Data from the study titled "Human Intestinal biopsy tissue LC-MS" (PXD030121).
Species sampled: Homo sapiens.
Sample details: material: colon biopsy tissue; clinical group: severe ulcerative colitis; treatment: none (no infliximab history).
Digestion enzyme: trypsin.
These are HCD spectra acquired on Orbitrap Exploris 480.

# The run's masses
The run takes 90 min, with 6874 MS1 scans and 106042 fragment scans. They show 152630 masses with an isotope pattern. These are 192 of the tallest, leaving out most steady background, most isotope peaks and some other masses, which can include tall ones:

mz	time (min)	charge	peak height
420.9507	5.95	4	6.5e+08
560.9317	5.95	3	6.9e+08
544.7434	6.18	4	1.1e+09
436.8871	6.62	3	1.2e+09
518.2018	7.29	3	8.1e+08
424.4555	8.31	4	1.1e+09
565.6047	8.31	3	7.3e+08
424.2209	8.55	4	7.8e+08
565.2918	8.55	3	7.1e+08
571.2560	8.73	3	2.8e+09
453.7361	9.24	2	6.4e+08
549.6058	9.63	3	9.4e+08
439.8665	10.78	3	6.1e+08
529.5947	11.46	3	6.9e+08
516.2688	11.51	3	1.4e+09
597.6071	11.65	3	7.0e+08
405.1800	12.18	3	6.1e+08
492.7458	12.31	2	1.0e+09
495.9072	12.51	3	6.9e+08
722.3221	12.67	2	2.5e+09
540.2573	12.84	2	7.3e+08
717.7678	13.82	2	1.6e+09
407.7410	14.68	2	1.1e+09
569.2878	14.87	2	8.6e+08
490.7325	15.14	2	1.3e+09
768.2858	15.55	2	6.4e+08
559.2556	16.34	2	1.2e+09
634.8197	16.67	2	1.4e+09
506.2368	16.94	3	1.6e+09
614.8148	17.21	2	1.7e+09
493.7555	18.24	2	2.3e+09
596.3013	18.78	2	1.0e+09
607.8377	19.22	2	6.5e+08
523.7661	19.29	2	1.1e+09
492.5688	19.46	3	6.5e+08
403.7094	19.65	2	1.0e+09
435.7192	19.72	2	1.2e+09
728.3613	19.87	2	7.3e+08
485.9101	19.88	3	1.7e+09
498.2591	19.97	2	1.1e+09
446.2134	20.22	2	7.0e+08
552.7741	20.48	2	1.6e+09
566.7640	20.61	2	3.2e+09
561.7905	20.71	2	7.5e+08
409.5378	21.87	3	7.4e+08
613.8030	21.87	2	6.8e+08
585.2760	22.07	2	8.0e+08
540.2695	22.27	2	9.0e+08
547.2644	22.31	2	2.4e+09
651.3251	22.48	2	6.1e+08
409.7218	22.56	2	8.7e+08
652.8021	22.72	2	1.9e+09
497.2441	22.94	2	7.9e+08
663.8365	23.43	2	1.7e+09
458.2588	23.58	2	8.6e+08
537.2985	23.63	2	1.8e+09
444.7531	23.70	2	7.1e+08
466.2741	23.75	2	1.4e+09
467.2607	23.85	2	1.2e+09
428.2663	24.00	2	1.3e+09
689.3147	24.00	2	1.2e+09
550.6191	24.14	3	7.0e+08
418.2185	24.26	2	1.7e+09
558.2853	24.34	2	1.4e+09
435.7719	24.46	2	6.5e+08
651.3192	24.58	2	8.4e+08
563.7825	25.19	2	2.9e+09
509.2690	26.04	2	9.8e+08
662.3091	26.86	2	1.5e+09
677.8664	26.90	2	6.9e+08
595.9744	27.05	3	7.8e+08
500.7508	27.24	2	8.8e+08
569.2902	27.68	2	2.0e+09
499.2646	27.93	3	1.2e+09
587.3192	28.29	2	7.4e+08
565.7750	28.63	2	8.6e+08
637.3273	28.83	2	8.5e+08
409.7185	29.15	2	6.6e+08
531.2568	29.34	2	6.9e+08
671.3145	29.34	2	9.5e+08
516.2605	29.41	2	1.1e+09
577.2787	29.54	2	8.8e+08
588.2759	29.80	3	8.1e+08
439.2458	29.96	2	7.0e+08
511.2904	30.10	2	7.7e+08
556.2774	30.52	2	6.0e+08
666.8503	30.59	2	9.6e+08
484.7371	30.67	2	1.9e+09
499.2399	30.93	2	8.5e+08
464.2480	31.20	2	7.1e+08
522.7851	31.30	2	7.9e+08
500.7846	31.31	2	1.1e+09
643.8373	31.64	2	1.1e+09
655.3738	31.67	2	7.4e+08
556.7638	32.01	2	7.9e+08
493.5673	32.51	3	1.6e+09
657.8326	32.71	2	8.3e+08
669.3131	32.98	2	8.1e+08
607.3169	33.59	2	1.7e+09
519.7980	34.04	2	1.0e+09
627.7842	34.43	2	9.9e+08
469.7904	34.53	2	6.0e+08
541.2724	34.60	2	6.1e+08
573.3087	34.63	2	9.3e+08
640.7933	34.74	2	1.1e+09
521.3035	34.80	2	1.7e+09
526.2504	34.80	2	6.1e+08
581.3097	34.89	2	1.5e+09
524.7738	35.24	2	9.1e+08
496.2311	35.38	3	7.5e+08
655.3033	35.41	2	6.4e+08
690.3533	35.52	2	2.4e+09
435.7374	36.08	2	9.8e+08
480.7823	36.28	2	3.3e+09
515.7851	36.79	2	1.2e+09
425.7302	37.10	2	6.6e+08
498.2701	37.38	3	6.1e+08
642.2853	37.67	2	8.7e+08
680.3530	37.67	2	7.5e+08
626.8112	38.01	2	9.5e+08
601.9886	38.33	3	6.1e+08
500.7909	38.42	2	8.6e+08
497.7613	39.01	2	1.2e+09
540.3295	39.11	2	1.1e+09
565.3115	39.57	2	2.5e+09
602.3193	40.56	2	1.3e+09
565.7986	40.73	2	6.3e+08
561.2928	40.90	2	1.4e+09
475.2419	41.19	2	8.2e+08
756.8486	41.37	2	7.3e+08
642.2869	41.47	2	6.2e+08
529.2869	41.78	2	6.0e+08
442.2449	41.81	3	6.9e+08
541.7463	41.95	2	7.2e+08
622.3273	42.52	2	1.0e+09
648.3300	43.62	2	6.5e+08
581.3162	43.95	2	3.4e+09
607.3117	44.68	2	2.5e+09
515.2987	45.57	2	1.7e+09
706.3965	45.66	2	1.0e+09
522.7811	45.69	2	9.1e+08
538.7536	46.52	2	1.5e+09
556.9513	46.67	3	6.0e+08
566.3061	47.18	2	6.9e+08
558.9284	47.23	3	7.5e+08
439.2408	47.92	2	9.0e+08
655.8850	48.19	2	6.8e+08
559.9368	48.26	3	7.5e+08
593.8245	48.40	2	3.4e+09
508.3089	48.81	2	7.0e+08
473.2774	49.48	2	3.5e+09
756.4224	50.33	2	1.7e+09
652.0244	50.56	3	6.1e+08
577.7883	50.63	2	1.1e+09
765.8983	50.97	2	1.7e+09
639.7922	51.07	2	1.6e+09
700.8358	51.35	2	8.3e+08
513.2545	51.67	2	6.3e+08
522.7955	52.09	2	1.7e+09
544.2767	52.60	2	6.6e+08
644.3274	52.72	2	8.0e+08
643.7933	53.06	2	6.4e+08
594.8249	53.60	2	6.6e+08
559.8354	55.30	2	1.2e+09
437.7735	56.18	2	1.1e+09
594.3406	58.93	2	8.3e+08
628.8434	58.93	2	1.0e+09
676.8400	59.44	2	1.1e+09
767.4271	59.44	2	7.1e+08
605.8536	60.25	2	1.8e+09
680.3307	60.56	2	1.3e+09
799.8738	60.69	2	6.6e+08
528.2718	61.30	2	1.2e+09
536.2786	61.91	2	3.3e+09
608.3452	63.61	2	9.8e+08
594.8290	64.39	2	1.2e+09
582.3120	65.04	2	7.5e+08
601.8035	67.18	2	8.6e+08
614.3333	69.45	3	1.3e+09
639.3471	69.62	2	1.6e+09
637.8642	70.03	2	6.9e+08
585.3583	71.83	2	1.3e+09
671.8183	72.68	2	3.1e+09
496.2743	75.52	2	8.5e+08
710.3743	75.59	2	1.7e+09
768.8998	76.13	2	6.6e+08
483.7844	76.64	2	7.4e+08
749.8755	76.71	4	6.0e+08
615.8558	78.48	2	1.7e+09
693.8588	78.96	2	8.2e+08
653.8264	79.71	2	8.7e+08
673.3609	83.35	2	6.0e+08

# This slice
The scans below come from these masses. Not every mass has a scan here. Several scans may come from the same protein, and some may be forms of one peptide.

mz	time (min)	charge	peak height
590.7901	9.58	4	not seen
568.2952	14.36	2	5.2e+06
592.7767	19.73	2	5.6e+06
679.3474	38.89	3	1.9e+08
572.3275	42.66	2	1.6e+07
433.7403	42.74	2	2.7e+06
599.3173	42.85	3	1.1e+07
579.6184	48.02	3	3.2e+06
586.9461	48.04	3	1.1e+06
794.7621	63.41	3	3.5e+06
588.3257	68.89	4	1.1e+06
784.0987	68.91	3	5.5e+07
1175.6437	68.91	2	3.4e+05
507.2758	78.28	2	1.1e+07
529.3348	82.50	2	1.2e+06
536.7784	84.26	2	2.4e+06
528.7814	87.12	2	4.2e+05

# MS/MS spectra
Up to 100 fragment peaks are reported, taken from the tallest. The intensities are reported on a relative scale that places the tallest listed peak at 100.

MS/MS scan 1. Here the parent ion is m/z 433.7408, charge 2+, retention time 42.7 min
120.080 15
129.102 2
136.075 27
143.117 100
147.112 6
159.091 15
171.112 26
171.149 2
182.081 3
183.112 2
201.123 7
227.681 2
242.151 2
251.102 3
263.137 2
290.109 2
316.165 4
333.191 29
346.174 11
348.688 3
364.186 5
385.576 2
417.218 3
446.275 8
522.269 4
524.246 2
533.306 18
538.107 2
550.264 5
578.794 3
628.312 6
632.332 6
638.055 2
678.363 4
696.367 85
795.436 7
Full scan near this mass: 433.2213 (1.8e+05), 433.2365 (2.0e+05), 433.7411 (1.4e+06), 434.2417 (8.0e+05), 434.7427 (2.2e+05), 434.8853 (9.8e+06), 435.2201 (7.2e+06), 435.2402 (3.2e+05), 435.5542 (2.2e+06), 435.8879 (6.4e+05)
Top hit: AVYSLWK
Confidence in the match: secure
From: Normal mucosa of esophagus-specific gene 1 protein (NMES1, Q9C002)
Annotated peaks: 129.102 y1-H2O, 136.075 Imm-Y, 143.117 a2, 147.112 y1, 159.091 Imm-W, 171.112 b2, 183.112 int(SL-H2O), 201.123 int(SL), 251.102 int(YS), 263.137 int(VY), 316.165 b3-H2O, 333.191 y2, 346.174 int(YSL-H2O), 348.688 y5++, 364.186 int(YSL), 446.275 y3, 533.306 y4, 550.264 int(YSLW), 678.363 y5-H2O, 696.367 y5, 795.436 y6

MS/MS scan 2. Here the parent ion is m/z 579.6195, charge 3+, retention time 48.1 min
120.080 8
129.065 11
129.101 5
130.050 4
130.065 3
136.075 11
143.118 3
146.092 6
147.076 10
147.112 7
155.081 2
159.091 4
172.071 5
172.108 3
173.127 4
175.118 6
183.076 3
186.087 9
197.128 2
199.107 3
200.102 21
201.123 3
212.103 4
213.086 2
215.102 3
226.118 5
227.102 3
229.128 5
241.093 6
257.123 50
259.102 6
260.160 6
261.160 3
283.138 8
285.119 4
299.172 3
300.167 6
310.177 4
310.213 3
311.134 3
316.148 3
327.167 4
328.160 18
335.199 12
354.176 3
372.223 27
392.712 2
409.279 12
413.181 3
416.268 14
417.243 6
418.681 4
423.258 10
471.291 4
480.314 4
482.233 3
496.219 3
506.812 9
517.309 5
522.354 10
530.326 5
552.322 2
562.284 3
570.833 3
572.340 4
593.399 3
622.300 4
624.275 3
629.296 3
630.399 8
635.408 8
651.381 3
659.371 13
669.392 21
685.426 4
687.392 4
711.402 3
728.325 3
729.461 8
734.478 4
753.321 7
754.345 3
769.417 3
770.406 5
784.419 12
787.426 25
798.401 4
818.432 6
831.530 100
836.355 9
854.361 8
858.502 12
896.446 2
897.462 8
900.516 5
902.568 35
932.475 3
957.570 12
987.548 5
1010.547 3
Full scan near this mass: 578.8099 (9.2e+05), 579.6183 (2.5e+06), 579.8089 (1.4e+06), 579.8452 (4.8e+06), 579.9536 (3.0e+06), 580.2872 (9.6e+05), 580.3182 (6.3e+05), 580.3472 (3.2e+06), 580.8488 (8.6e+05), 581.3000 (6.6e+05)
Top hit: NPEPWETVDPTVPQK
Confidence in the match: secure
From: Normal mucosa of esophagus-specific gene 1 protein (NMES1, Q9C002)
Annotated peaks: 129.101 y1-H2O, 147.112 y1, 159.091 Imm-W, 212.103 b2, 335.199 y6++, 372.223 y3, 392.712 y7++, 471.291 y4, 572.340 y5, 624.275 b5, 651.381 y6-H2O, 669.392 y6, 753.321 b6, 784.419 y7, 836.355 b7-H2O, 854.361 b7
Likely co-fragmented peptide: GNSLQEILER [z=2] - 172.071 b2, 175.118 y1, 259.102 b3, 417.243 y3, 530.326 y4, 659.371 y5, 787.426 y6, 900.516 y7, 987.548 y8

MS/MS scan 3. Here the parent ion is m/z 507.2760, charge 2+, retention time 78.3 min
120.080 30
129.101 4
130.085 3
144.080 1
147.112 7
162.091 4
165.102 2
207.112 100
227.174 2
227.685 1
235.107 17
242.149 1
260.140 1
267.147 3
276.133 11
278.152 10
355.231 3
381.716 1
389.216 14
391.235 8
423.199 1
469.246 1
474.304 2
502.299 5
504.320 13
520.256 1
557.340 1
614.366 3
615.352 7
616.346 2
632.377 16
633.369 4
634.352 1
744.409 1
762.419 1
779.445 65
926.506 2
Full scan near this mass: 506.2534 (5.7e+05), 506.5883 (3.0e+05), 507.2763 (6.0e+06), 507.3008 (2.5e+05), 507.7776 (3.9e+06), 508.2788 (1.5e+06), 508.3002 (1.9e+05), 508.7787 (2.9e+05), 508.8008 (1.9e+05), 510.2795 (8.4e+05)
Top hit: SFFQLLMK
Confidence in the match: secure
From: Normal mucosa of esophagus-specific gene 1 protein (NMES1, Q9C002)
Annotated peaks: 120.080 Imm-F, 129.101 y1-H2O, 130.085 y1-NH3, 147.112 y1, 207.112 a2, 227.174 int(LL), 235.107 b2, 242.149 int(QL), 260.140 y2-H2O, 276.133 int(FQ), 278.152 y2, 355.231 int(QLL), 381.716 y6-NH3++, 389.216 int(FQL), 391.235 y3, 423.199 int(FFQ), 502.299 int(FQLL), 504.320 y4, 615.352 y5-NH3, 632.377 y5, 762.419 y6-NH3, 779.445 y6, 926.506 y7

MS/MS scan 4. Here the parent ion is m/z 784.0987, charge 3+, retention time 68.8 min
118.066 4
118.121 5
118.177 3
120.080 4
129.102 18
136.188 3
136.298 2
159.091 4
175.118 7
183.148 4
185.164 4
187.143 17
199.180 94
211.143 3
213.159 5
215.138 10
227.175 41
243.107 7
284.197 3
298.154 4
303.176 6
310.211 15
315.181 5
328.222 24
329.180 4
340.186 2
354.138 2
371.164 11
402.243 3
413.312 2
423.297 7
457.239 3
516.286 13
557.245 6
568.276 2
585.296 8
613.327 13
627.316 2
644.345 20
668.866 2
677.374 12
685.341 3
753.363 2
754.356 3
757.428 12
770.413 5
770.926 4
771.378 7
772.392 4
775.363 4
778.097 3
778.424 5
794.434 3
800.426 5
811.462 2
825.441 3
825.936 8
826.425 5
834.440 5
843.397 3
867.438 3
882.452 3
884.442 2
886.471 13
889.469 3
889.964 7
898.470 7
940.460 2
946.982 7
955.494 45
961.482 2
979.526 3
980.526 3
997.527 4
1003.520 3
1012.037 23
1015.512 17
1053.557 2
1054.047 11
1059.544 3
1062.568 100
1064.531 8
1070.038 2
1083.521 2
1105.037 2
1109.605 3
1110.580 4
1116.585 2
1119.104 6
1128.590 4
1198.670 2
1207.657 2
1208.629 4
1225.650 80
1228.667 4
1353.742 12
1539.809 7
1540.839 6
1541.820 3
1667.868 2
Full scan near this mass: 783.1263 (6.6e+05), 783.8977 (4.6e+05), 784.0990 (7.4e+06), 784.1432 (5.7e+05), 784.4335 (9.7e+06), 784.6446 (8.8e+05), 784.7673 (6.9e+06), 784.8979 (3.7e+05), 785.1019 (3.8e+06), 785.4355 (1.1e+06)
Top hit: LITINQQWKPIEELQNVQR
Confidence in the match: secure
From: Normal mucosa of esophagus-specific gene 1 protein (NMES1, Q9C002)
Annotated peaks: 159.091 Imm-W, 175.118 y1, 183.148 int(PI-CO), 187.143 int(IT-CO), 199.180 a2, 211.143 int(PI), 215.138 int(IT), 227.175 b2, 243.107 int(NQ), 303.176 y2, 310.211 b3-H2O, 315.181 int(WK), 328.222 b3, 329.180 int(TIN), 340.186 int(PIE), 371.164 int(NQQ), 402.243 y3, 423.297 b4-H2O, 457.239 int(TINQ), 516.286 y4, 557.245 int(NQQW), 613.327 y10++, 627.316 y5-NH3, 644.345 y5, 668.866 y11-NH3++, 677.374 y11++, 757.428 y6, 770.413 y12++, 778.097 precursor-H2O+++, 778.424 precursor-NH3+++, 794.434 b7-NH3, 811.462 b7, 825.441 y13-H2O++, 825.936 y13-NH3++, 834.440 y13++, 886.471 y7, 889.469 y14-H2O++, 889.964 y14-NH3++, 898.470 y14++, 946.982 y15-NH3++, 955.494 y15++, 979.526 b8-H2O, 980.526 b8-NH3, 1003.520 y16-NH3++, 1012.037 y16++, 1015.512 y8, 1053.557 y17-H2O++, 1054.047 y17-NH3++, 1062.568 y17++, 1110.580 y9-H2O, 1119.104 y18++, 1128.590 y9, 1208.629 y10-NH3, 1225.650 y10, 1353.742 y11, 1539.809 y12, 1667.868 y13

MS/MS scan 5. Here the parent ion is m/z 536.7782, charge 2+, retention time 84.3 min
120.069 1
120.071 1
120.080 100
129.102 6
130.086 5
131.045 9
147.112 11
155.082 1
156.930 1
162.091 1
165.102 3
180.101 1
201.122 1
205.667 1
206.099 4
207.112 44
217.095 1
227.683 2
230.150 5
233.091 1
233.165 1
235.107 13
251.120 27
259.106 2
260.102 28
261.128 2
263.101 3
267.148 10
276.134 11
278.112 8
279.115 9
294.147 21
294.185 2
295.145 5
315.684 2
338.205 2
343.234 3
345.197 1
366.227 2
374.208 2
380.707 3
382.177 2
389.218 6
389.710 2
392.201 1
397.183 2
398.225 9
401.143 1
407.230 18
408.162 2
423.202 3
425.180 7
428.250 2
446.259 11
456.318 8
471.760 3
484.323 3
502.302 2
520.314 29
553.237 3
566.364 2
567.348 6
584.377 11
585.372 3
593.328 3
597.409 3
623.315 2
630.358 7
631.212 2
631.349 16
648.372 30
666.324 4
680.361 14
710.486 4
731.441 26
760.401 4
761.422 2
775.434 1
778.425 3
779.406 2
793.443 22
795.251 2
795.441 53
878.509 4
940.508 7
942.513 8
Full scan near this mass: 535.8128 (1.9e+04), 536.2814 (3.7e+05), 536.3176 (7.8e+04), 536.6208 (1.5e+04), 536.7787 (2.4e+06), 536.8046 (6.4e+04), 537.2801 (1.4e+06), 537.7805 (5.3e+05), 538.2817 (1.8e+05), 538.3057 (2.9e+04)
Top hit: (carb)-SFFQLLM(ox)K
Confidence in the match: probable
From: Normal mucosa of esophagus-specific gene 1 protein (NMES1, Q9C002)
Annotated peaks: 120.080 Imm-F, 129.102 y1-H2O, 130.086 y1-NH3, 131.045 b1, 147.112 y1, 230.150 y2-CH4SO, 260.102 b2-H2O, 267.148 int(FF-CO), 276.134 int(FQ), 278.112 b2, 294.147 y2, 295.145 int(FF), 343.234 y3-CH4SO, 366.227 y6-CH4SO++, 374.208 int(LLM(ox)), 389.218 y3-H2O, 389.710 y6-NH3++, 397.183 a3, 398.225 y6++, 407.230 y3, 423.202 int(FFQ), 425.180 b3, 456.318 y4-CH4SO, 471.760 y7++, 502.302 y4-H2O, 520.314 y4, 553.237 b4, 584.377 y5-CH4SO, 631.349 y5-NH3, 648.372 y5, 666.324 b5, 731.441 y6-CH4SO, 779.406 b6, 795.441 y6, 878.509 y7-CH4SO, 942.513 y7

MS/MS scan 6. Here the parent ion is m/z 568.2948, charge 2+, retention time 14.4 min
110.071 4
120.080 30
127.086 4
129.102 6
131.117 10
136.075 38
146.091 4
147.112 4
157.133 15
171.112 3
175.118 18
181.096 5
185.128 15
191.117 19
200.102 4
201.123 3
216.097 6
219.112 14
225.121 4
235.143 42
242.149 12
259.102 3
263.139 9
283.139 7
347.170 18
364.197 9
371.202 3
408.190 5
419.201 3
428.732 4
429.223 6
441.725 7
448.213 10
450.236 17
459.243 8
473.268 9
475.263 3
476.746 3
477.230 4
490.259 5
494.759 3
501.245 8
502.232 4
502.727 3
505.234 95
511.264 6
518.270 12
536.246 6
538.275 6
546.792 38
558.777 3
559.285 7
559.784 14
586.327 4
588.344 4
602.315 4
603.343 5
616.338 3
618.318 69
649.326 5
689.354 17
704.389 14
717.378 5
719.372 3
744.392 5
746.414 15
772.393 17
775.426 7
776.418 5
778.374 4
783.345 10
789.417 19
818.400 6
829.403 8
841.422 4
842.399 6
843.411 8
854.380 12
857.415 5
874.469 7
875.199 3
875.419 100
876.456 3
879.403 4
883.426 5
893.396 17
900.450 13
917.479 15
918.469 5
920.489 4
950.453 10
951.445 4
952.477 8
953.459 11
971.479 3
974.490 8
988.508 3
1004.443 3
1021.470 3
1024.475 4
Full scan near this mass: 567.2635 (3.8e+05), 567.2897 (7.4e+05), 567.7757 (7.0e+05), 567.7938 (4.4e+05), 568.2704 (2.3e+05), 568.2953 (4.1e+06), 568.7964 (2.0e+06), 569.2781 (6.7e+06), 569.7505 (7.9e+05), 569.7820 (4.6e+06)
Top hit: FAQK(carb)IGGSER
Confidence in the match: probable
From: Cysteine and glycine-rich protein 1 (CSRP1, P21291)
Annotated peaks: 120.080 Imm-F, 175.118 y1, 191.117 a2, 219.112 b2, 347.170 b3, 364.197 b7-H2O++, 371.202 int(AQK(carb)), 448.213 y4, 450.236 y8-H2O++, 459.243 y8++, 494.759 y9++, 501.245 b4-NH3, 505.234 y5, 518.270 b4, 559.285 precursor-H2O++, 559.784 precursor-NH3++, 618.318 y6, 772.393 y7-NH3, 789.417 y7, 900.450 y8-NH3, 917.479 y8, 971.479 y9-NH3, 988.508 y9

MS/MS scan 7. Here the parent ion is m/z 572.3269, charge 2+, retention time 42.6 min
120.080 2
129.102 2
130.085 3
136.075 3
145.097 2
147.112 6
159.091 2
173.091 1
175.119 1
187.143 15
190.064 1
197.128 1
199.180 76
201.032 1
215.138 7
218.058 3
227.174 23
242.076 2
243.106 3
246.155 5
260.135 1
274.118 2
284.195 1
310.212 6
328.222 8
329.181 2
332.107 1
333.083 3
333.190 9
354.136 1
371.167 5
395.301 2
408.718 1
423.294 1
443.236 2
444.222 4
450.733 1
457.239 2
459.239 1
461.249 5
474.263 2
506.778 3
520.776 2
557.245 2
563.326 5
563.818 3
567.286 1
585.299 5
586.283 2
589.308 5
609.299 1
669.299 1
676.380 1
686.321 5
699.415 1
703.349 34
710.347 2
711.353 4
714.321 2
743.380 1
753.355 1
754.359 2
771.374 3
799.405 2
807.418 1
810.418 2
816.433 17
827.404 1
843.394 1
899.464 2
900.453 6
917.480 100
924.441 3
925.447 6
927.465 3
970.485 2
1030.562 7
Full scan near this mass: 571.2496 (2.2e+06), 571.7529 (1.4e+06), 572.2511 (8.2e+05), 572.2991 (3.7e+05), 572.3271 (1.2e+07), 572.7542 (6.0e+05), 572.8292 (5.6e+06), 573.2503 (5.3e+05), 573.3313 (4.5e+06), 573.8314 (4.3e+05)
Against scan 4, this peptide measures about 1206.64 Da lighter. The peaks in common include scan 4's b2 and b3. Shifted by that mass, divided by the ion's charge: that scan's y11 to 147.112 (y1 here), y16++ to 408.718 (y6++ here), y17++ to 459.239 (y7++ here).
Top hit: LITINQQWK
Confidence in the match: secure
From: Normal mucosa of esophagus-specific gene 1 protein (NMES1, Q9C002)
Annotated peaks: 129.102 y1-H2O, 130.085 y1-NH3, 147.112 y1, 159.091 Imm-W, 187.143 int(IT-CO), 197.128 int(IT-H2O), 199.180 a2, 215.138 int(IT), 227.174 b2, 243.106 int(NQ), 310.212 b3-H2O, 328.222 b3, 329.181 int(TIN), 333.190 y2, 371.167 int(NQQ), 408.718 y6++, 423.294 b4-H2O, 443.236 y3-H2O, 444.222 y3-NH3, 450.733 y7-NH3++, 457.239 int(TINQ), 459.239 y7++, 461.249 y3, 506.778 y8-H2O++, 557.245 int(NQQW), 563.326 precursor-H2O++, 563.818 precursor-NH3++, 589.308 y4, 686.321 y5-NH3, 703.349 y5, 799.405 y6-NH3, 816.433 y6, 899.464 y7-H2O, 900.453 y7-NH3, 917.480 y7, 1030.562 y8

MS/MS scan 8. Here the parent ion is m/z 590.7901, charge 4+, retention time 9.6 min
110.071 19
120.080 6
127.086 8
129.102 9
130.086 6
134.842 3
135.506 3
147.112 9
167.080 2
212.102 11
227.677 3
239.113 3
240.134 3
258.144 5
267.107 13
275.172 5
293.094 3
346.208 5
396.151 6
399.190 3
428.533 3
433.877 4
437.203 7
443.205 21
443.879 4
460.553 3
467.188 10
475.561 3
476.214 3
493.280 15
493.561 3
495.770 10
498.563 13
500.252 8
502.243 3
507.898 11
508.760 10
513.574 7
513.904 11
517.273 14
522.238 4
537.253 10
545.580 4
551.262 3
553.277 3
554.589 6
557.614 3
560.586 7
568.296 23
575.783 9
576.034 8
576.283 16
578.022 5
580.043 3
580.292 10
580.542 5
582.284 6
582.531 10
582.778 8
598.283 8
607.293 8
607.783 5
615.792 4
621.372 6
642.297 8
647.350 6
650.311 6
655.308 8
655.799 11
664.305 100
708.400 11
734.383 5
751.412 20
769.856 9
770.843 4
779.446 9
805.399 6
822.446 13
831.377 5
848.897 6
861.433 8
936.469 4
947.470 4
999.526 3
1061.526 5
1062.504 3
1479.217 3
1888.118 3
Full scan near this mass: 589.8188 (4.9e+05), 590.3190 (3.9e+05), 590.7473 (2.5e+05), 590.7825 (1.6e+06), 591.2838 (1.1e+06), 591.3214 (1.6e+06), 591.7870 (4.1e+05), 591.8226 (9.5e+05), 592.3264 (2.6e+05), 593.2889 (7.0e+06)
Top hit: HEEAPGHRPTTNPNASK(carb)FAQK
Confidence in the match: probable
From: Cysteine and glycine-rich protein 1 (CSRP1, P21291)
Annotated peaks: 110.071 Imm-H, 120.080 Imm-F, 129.102 y1-H2O, 130.086 y1-NH3, 147.112 y1, 212.102 int(NP), 239.113 a2, 258.144 y2-NH3, 267.107 b2, 275.172 y2, 346.208 y3, 396.151 b3, 443.205 b12+++, 467.188 b4, 475.561 b13+++, 493.280 y4, 508.760 y9-NH3++, 513.574 b14+++, 513.904 b14+++ M+1, 517.273 y9++, 537.253 b15+++, 598.283 b11-H2O++, 607.293 b11++, 647.350 y5-NH3, 655.308 b12-H2O++, 655.799 b12-NH3++, 664.305 b12++, 734.383 y6-NH3, 751.412 y6, 769.856 b14++, 822.446 y7, 848.897 b16++, 861.433 y15-H2O++

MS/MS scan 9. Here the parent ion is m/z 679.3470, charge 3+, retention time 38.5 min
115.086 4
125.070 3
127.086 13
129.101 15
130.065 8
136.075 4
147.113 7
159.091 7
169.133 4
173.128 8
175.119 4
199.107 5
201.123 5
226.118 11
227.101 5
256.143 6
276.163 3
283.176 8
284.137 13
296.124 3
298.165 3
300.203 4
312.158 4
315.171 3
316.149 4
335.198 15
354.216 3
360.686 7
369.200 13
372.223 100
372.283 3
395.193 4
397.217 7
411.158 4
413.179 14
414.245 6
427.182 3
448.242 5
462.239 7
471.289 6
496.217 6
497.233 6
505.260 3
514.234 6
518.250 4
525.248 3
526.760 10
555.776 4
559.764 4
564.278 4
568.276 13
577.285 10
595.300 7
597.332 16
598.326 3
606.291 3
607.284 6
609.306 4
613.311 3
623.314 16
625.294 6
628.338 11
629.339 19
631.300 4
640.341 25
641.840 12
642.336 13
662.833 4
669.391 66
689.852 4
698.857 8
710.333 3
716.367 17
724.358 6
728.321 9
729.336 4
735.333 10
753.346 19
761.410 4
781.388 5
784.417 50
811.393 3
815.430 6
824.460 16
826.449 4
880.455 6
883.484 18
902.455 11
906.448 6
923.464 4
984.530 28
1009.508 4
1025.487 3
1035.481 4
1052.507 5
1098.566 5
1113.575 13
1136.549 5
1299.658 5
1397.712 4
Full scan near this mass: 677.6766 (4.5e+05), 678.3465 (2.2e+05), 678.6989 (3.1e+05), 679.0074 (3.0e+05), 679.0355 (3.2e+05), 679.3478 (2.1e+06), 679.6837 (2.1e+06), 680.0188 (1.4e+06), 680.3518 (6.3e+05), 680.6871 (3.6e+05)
Against scan 2, this peptide measures about 299.18 Da heavier. The peaks in common include scan 2's y1, y3, y4, y6, y6++ and y7. Moved by the same mass: that scan's b5 to 923.464 (b7 here), b6 to 1052.507 (b8 here).
Top hit: K(carb)KNPEPWETVDPTVPQK
Confidence in the match: uncertain
Alternatives: KK(carb)NPEPWETVDPTVPQK (uncertain)
From: Normal mucosa of esophagus-specific gene 1 protein (NMES1, Q9C002)
Annotated peaks under the best match: 129.101 y1-H2O, 147.113 y1, 159.091 Imm-W, 173.128 int(TV-CO), 199.107 int(PT), 201.123 int(TV), 226.118 int(PQ), 227.101 int(PE), 256.143 int(PW-CO), 283.176 b2-NH3, 284.137 int(PW), 300.203 b2, 312.158 b5-NH3++, 316.149 int(TVD), 335.198 y6++, 360.686 b6-NH3++, 369.200 b6++, 372.223 y3, 397.217 b3-NH3, 413.179 int(EPW), 414.245 b3, 462.239 b7++, 471.289 y4, 518.250 b8-NH3++, 526.760 b8++, 568.276 b9-H2O++, 577.285 b9++, 623.314 b5-NH3, 640.341 b5, 669.391 y6, 689.852 y12-H2O++, 698.857 y12++, 728.321 int(PWETVD), 784.417 y7, 883.484 y8, 906.448 b7-NH3, 923.464 b7, 984.530 y9, 1035.481 b8-NH3, 1052.507 b8, 1113.575 y10, 1299.658 y11

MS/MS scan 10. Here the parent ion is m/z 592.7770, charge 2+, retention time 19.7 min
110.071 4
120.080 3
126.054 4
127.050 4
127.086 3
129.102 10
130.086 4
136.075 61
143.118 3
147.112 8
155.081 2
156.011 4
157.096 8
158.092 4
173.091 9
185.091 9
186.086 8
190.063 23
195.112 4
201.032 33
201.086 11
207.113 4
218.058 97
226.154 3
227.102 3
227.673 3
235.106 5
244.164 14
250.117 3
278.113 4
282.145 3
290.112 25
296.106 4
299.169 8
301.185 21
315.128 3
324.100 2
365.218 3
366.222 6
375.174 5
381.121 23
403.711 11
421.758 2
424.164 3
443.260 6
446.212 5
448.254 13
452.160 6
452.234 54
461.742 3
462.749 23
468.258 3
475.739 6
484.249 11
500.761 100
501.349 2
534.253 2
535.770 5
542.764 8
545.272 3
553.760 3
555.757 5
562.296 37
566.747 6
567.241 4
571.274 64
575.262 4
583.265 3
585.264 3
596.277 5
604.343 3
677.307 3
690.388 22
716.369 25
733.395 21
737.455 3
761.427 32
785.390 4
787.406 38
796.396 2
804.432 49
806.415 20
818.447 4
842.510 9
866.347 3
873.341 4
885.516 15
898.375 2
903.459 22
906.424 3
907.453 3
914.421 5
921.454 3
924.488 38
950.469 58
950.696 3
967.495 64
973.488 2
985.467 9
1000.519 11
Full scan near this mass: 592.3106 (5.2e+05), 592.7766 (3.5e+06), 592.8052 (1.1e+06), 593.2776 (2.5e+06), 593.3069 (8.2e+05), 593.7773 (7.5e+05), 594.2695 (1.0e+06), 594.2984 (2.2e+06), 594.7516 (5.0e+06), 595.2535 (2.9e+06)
Top hit: GC(cam)YAK(carb)NFGPK
Confidence in the match: probable
From: Cysteine and glycine-rich protein 1 (CSRP1, P21291) (or a close relative)
Annotated peaks: 120.080 Imm-F, 127.086 int(GP-CO), 129.102 y1-H2O, 130.086 y1-NH3, 136.075 Imm-Y, 147.112 y1, 155.081 int(GP), 190.063 a2, 207.113 int(YA-CO), 218.058 b2, 226.154 y2-H2O, 235.106 int(YA), 244.164 y2, 296.106 int(C(cam)Y-CO), 301.185 y3, 324.100 int(C(cam)Y), 381.121 b3, 424.164 a4, 448.254 y4, 452.160 b4, 475.739 y8-NH3++, 484.249 y8++, 545.272 y5-NH3, 555.757 y9-NH3++, 562.296 y5, 716.369 y6-NH3, 733.395 y6, 787.406 y7-NH3, 804.432 y7, 950.469 y8-NH3, 967.495 y8

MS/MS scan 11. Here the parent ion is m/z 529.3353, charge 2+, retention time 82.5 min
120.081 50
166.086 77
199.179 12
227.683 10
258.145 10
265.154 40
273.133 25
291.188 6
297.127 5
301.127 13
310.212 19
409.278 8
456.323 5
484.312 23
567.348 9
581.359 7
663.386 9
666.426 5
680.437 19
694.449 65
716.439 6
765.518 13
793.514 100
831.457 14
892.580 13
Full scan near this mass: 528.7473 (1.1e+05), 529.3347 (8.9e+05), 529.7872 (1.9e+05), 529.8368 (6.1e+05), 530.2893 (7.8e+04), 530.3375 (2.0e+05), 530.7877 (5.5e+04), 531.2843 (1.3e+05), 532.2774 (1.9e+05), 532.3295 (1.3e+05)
Top hit: KELIPLVVF
Confidence in the match: secure
From: Normal mucosa of esophagus-specific gene 1 protein (NMES1, Q9C002)
Annotated peaks: 120.081 Imm-F, 166.086 y1, 258.145 b2, 265.154 y2, 291.188 b5++, 310.212 int(PLV), 409.278 int(PLVV), 484.312 b4, 581.359 b5, 694.449 b6, 765.518 a7, 793.514 b7, 892.580 b8

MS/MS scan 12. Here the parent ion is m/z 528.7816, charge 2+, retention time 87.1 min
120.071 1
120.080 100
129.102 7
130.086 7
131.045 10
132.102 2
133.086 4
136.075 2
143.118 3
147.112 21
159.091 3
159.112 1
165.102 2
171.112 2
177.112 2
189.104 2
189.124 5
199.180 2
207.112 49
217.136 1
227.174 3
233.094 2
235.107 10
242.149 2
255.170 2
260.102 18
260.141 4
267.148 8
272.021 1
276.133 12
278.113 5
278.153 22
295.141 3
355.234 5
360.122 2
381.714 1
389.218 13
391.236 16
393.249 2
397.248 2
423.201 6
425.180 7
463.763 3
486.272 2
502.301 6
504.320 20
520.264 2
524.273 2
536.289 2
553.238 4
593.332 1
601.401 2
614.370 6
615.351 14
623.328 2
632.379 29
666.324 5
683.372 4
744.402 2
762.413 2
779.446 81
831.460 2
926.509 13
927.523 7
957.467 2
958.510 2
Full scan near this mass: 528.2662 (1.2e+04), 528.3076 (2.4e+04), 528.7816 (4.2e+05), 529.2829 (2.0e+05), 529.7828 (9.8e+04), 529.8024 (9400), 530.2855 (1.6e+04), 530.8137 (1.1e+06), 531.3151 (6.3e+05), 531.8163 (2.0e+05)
Against scan 5, this peptide measures about 15.99 Da lighter. The peaks in common include scan 5's b1, b2, b3, b4, b5 and y1. Moved by the same mass: scan 5's y2 to 278.153, y3 to 391.236, y4 to 504.320, y5 to 632.379, y6 to 779.446.
Top hit: (carb)-SFFQLLMK
Confidence in the match: probable
From: Normal mucosa of esophagus-specific gene 1 protein (NMES1, Q9C002)
Annotated peaks: 120.080 Imm-F, 129.102 y1-H2O, 130.086 y1-NH3, 131.045 b1, 147.112 y1, 199.180 int(LL-CO), 227.174 int(LL), 242.149 int(QL), 260.102 b2-H2O, 260.141 y2-H2O, 267.148 int(FF-CO), 276.133 int(FQ), 278.113 b2, 278.153 y2, 295.141 int(FF), 355.234 int(QLL), 381.714 y6-NH3++, 389.218 int(FQL), 391.236 y3, 423.201 int(FFQ), 425.180 b3, 463.763 y7++, 486.272 int(QLLM), 502.301 int(FQLL), 504.320 y4, 520.264 precursor-NH3++, 536.289 int(FFQL), 553.238 b4, 615.351 y5-NH3, 632.379 y5, 666.324 b5, 762.413 y6-NH3, 779.446 y6, 926.509 y7

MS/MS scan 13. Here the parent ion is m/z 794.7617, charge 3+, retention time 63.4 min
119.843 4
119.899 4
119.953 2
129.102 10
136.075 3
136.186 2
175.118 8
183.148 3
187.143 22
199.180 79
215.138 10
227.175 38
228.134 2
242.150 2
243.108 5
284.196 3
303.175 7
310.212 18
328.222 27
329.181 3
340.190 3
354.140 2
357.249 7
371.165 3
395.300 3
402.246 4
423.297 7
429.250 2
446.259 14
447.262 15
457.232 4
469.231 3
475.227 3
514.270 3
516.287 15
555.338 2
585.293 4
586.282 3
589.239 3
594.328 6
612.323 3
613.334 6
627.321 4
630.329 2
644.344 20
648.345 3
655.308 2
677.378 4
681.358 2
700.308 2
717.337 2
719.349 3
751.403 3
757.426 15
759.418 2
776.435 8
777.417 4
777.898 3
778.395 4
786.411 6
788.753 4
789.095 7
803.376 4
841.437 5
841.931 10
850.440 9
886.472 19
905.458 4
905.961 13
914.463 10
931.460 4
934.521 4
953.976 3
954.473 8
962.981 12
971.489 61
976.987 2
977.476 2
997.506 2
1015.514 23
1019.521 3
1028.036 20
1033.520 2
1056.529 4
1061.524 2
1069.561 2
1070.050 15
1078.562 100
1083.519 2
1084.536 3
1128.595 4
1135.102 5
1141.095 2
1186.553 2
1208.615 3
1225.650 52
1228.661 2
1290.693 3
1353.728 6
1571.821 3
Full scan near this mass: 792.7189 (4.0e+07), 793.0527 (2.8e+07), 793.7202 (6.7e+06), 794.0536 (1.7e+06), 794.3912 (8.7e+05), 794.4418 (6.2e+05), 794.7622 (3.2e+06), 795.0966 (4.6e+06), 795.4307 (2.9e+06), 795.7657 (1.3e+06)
Compared with scan 4, this peptide measures about 31.99 Da heavier. Shared peaks include that scan's y6, y7, y8, y9, y10, y10++, y11 and y11++. Moved by the same mass, divided by the ion's charge: scan 4's y12 to 1571.821, y12++ to 786.411, y13++ to 850.440, y14++ to 914.463, y15++ to 971.489.
Top hit: LITINQQW(diox)KPIEELQNVQR
Confidence in the match: probable
From: Normal mucosa of esophagus-specific gene 1 protein (NMES1, Q9C002)
Annotated peaks: 175.118 y1, 187.143 int(IT-CO), 199.180 a2, 215.138 int(IT), 227.175 b2, 228.134 int(IN), 242.150 int(LQ), 243.108 int(NQ), 303.175 y2, 310.212 b3-H2O, 328.222 b3, 329.181 int(TIN), 371.165 int(NQQ), 402.246 y3, 423.297 b4-H2O, 469.231 int(PIEE), 475.227 int(QW(diox)K), 516.287 y4, 589.239 int(NQQW(diox)), 613.334 y10++, 627.321 y5-NH3, 644.344 y5, 677.378 y11++, 757.426 y6, 777.898 y12-NH3++, 778.395 y12-NH3++ M+1, 786.411 y12++, 788.753 precursor-H2O+++, 789.095 precursor-NH3+++, 841.437 y13-H2O++, 841.931 y13-NH3++, 850.440 y13++, 886.472 y7, 905.458 y14-H2O++, 905.961 y14-NH3++, 914.463 y14++, 962.981 y15-NH3++, 971.489 y15++, 997.506 y8-H2O, 1015.514 y8, 1019.521 y16-NH3++, 1028.036 y16++, 1069.561 y17-H2O++, 1070.050 y17-NH3++, 1078.562 y17++, 1128.595 y9, 1135.102 y18++, 1208.615 y10-NH3, 1225.650 y10, 1353.728 y11, 1571.821 y12

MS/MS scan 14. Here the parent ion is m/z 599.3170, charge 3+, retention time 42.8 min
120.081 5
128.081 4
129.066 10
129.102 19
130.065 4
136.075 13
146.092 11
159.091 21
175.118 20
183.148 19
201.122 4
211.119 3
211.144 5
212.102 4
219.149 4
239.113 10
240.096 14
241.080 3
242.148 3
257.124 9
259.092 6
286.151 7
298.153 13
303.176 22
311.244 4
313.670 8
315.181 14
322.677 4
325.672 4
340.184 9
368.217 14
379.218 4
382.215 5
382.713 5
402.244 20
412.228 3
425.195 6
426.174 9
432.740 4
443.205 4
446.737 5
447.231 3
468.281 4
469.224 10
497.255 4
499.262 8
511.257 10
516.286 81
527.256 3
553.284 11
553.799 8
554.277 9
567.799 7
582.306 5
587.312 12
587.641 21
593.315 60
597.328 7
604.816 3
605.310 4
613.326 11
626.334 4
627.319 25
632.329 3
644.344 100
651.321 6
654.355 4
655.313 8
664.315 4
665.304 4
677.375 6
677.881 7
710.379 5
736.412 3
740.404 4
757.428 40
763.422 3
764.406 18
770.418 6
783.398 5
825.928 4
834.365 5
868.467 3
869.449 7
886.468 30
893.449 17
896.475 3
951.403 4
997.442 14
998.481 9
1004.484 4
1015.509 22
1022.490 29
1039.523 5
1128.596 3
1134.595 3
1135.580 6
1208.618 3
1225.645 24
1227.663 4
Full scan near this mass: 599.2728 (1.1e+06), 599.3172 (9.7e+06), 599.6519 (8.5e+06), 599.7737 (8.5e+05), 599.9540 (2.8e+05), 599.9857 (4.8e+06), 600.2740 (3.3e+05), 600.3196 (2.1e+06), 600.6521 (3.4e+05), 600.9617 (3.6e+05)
Relative to scan 4, this peptide measures about 554.35 Da lighter. Recurring here: that scan's y6, y7, y8, y9, y10, y10++, y11++ and y12++. Shifted by that mass: scan 4's b7 to 257.124 (b2 here).
Top hit: QQWKPIEELQNVQR
Confidence in the match: secure
From: Normal mucosa of esophagus-specific gene 1 protein (NMES1, Q9C002)
Annotated peaks: 159.091 Imm-W, 175.118 y1, 183.148 int(PI-CO), 211.144 int(PI), 239.113 b2-H2O, 240.096 b2-NH3, 241.080 int(EE-H2O), 242.148 int(LQ), 257.124 b2, 259.092 int(EE), 286.151 b4++, 303.176 y2, 315.181 int(WK), 322.677 y5++, 325.672 b5-H2O++, 340.184 int(PIE), 379.218 y6++, 382.215 b6-H2O++, 402.244 y3, 425.195 b3-H2O, 426.174 b3-NH3, 443.205 b3, 446.737 b7-H2O++, 447.231 b7-NH3++, 468.281 int(KPIE), 469.224 int(PIEE), 499.262 y4-NH3, 511.257 b8-H2O++, 516.286 y4, 553.284 b4-H2O, 554.277 b4-NH3, 567.799 b9-H2O++, 593.315 precursor-H2O+++, 604.816 y10-NH3++, 613.326 y10++, 627.319 y5-NH3, 644.344 y5, 651.321 b5-NH3, 677.375 y11++, 677.881 y11++ M+1, 740.404 y6-NH3, 757.428 y6, 763.422 b6-H2O, 764.406 b6-NH3, 770.418 y12++, 825.928 y13-NH3++, 868.467 y7-H2O, 869.449 y7-NH3, 886.468 y7, 893.449 b7-NH3, 998.481 y8-NH3, 1015.509 y8, 1022.490 b8-NH3, 1039.523 b8, 1128.596 y9, 1134.595 b9-H2O, 1135.580 b9-NH3, 1208.618 y10-NH3, 1225.645 y10

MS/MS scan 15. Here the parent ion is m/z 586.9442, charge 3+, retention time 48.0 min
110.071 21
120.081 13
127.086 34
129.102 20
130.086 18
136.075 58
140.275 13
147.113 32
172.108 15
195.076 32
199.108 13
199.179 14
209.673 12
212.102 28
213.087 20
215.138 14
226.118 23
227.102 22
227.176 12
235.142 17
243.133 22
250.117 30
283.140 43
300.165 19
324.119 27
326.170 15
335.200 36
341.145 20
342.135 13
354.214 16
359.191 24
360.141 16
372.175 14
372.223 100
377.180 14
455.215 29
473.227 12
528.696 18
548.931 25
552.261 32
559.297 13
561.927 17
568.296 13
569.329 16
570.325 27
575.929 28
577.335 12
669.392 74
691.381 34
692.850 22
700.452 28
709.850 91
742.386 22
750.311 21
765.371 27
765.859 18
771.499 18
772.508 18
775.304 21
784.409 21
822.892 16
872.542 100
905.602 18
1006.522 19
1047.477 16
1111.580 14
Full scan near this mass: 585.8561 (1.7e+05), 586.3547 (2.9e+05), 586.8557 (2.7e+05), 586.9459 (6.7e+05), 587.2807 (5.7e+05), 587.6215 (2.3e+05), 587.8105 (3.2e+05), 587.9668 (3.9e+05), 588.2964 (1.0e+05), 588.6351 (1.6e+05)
Against scan 2, the neutral mass is about 21.97 Da heavier. The peaks in common include scan 2's b2, y1, y3, y6, y6++ and y7. Moved by the same mass: scan 2's b6 to 775.304.
Top hit: NPEPWETVDPTVPQK and a sodium ion in place of a proton (+21.982 Da), position not fixed by the fragments
Confidence in the match: probable
From: Normal mucosa of esophagus-specific gene 1 protein (NMES1, Q9C002)
Annotated peaks: 129.102 y1-H2O, 130.086 y1-NH3, 147.113 y1, 195.076 b2-NH3, 212.102 b2, 324.119 b3-NH3, 335.200 y6++, 341.145 b3, 354.214 y3-H2O, 372.223 y3, 548.931 y14+++, 669.392 y6, 709.850 y12++, 750.311 int(PWE(na)TVD), 765.371 y13-H2O++, 765.859 y13-NH3++, 775.304 b6, 784.409 y7, 822.892 y14++

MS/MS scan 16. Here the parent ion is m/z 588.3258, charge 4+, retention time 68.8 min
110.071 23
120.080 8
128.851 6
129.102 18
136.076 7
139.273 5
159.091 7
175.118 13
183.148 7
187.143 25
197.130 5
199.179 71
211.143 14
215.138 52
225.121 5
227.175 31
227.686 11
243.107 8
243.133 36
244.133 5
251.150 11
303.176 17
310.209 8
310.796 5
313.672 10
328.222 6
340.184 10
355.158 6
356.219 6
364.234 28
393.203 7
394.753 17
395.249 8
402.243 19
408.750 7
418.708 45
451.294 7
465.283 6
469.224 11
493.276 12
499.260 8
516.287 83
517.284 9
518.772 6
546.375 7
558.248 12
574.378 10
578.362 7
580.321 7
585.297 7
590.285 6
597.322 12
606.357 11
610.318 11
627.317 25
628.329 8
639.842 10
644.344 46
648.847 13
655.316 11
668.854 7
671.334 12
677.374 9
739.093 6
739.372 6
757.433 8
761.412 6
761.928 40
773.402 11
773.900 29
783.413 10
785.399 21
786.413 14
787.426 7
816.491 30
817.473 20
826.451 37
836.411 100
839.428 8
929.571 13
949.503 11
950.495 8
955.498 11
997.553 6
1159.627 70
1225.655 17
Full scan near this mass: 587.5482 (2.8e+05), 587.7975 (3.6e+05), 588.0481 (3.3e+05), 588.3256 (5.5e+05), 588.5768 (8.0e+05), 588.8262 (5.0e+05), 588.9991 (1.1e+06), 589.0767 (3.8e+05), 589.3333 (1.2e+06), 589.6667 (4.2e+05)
Same neutral mass as scan 4, in a different charge state and at about the same time. Recurring here: that scan's y2, y3, y4, y5, y6, y10, y11++ and y15++.
Top hit: LITINQQWKPIEELQNVQR
Confidence in the match: secure
From: Normal mucosa of esophagus-specific gene 1 protein (NMES1, Q9C002)
Annotated peaks: 159.091 Imm-W, 175.118 y1, 199.179 a2, 227.175 b2, 303.176 y2, 310.209 b3-H2O, 328.222 b3, 340.184 int(PIE), 402.243 y3, 499.260 y4-NH3, 516.287 y4, 627.317 y5-NH3, 644.344 y5, 668.854 y11-NH3++, 677.374 y11++, 757.433 y6, 761.412 y12-H2O++, 955.498 y15++, 997.553 b8, 1225.655 y10
Likely co-fragmented peptide: LELLHPIIPEQSTFK [z=3] - 243.133 b2, 356.219 b3, 606.357 b5, 610.318 y5, 816.491 b7, 836.411 y7, 949.503 y8, 1159.627 y10

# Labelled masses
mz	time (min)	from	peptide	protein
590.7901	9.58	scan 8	HEEAPGHRPTTNPNASK(carb)FAQK	CSRP1
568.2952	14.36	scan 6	FAQK(carb)IGGSER	CSRP1
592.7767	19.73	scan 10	GC(cam)YAK(carb)NFGPK	CSRP1 (or a close relative)
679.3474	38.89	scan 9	K(carb)KNPEPWETVDPTVPQK (site uncertain)	NMES1
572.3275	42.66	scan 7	LITINQQWK	NMES1
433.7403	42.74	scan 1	AVYSLWK	NMES1
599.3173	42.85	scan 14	QQWKPIEELQNVQR	NMES1
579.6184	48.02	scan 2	NPEPWETVDPTVPQK	NMES1
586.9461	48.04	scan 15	NPEPWETVDPTVPQK, carrying a sodium ion in place of a proton (+21.982 Da) at an undetermined site	NMES1
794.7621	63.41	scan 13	LITINQQW(diox)KPIEELQNVQR	NMES1
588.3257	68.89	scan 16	LITINQQWKPIEELQNVQR	NMES1
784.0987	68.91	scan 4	LITINQQWKPIEELQNVQR	NMES1
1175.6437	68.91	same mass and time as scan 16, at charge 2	LITINQQWKPIEELQNVQR	NMES1
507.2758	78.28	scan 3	SFFQLLMK	NMES1
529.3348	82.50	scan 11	KELIPLVVF	NMES1
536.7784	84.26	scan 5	(carb)-SFFQLLM(ox)K	NMES1
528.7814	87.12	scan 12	(carb)-SFFQLLMK	NMES1

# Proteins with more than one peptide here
- Scans 1, 2, 3, 4, 5, 7, 9, 11, 12, 13, 14, 15 and 16: 8 peptides of Normal mucosa of esophagus-specific gene 1 protein (NMES1, Q9C002). These scans cover residues 2-9, 11-19, 31-37 and 45-80 of its 83 residues.
- Scans 6, 8 and 10: 3 peptides of Cysteine and glycine-rich protein 1 (CSRP1, P21291). These scans cover residues 92-118 and 169-178 of its 193 residues. 1 of the peptides could also come from a close relative.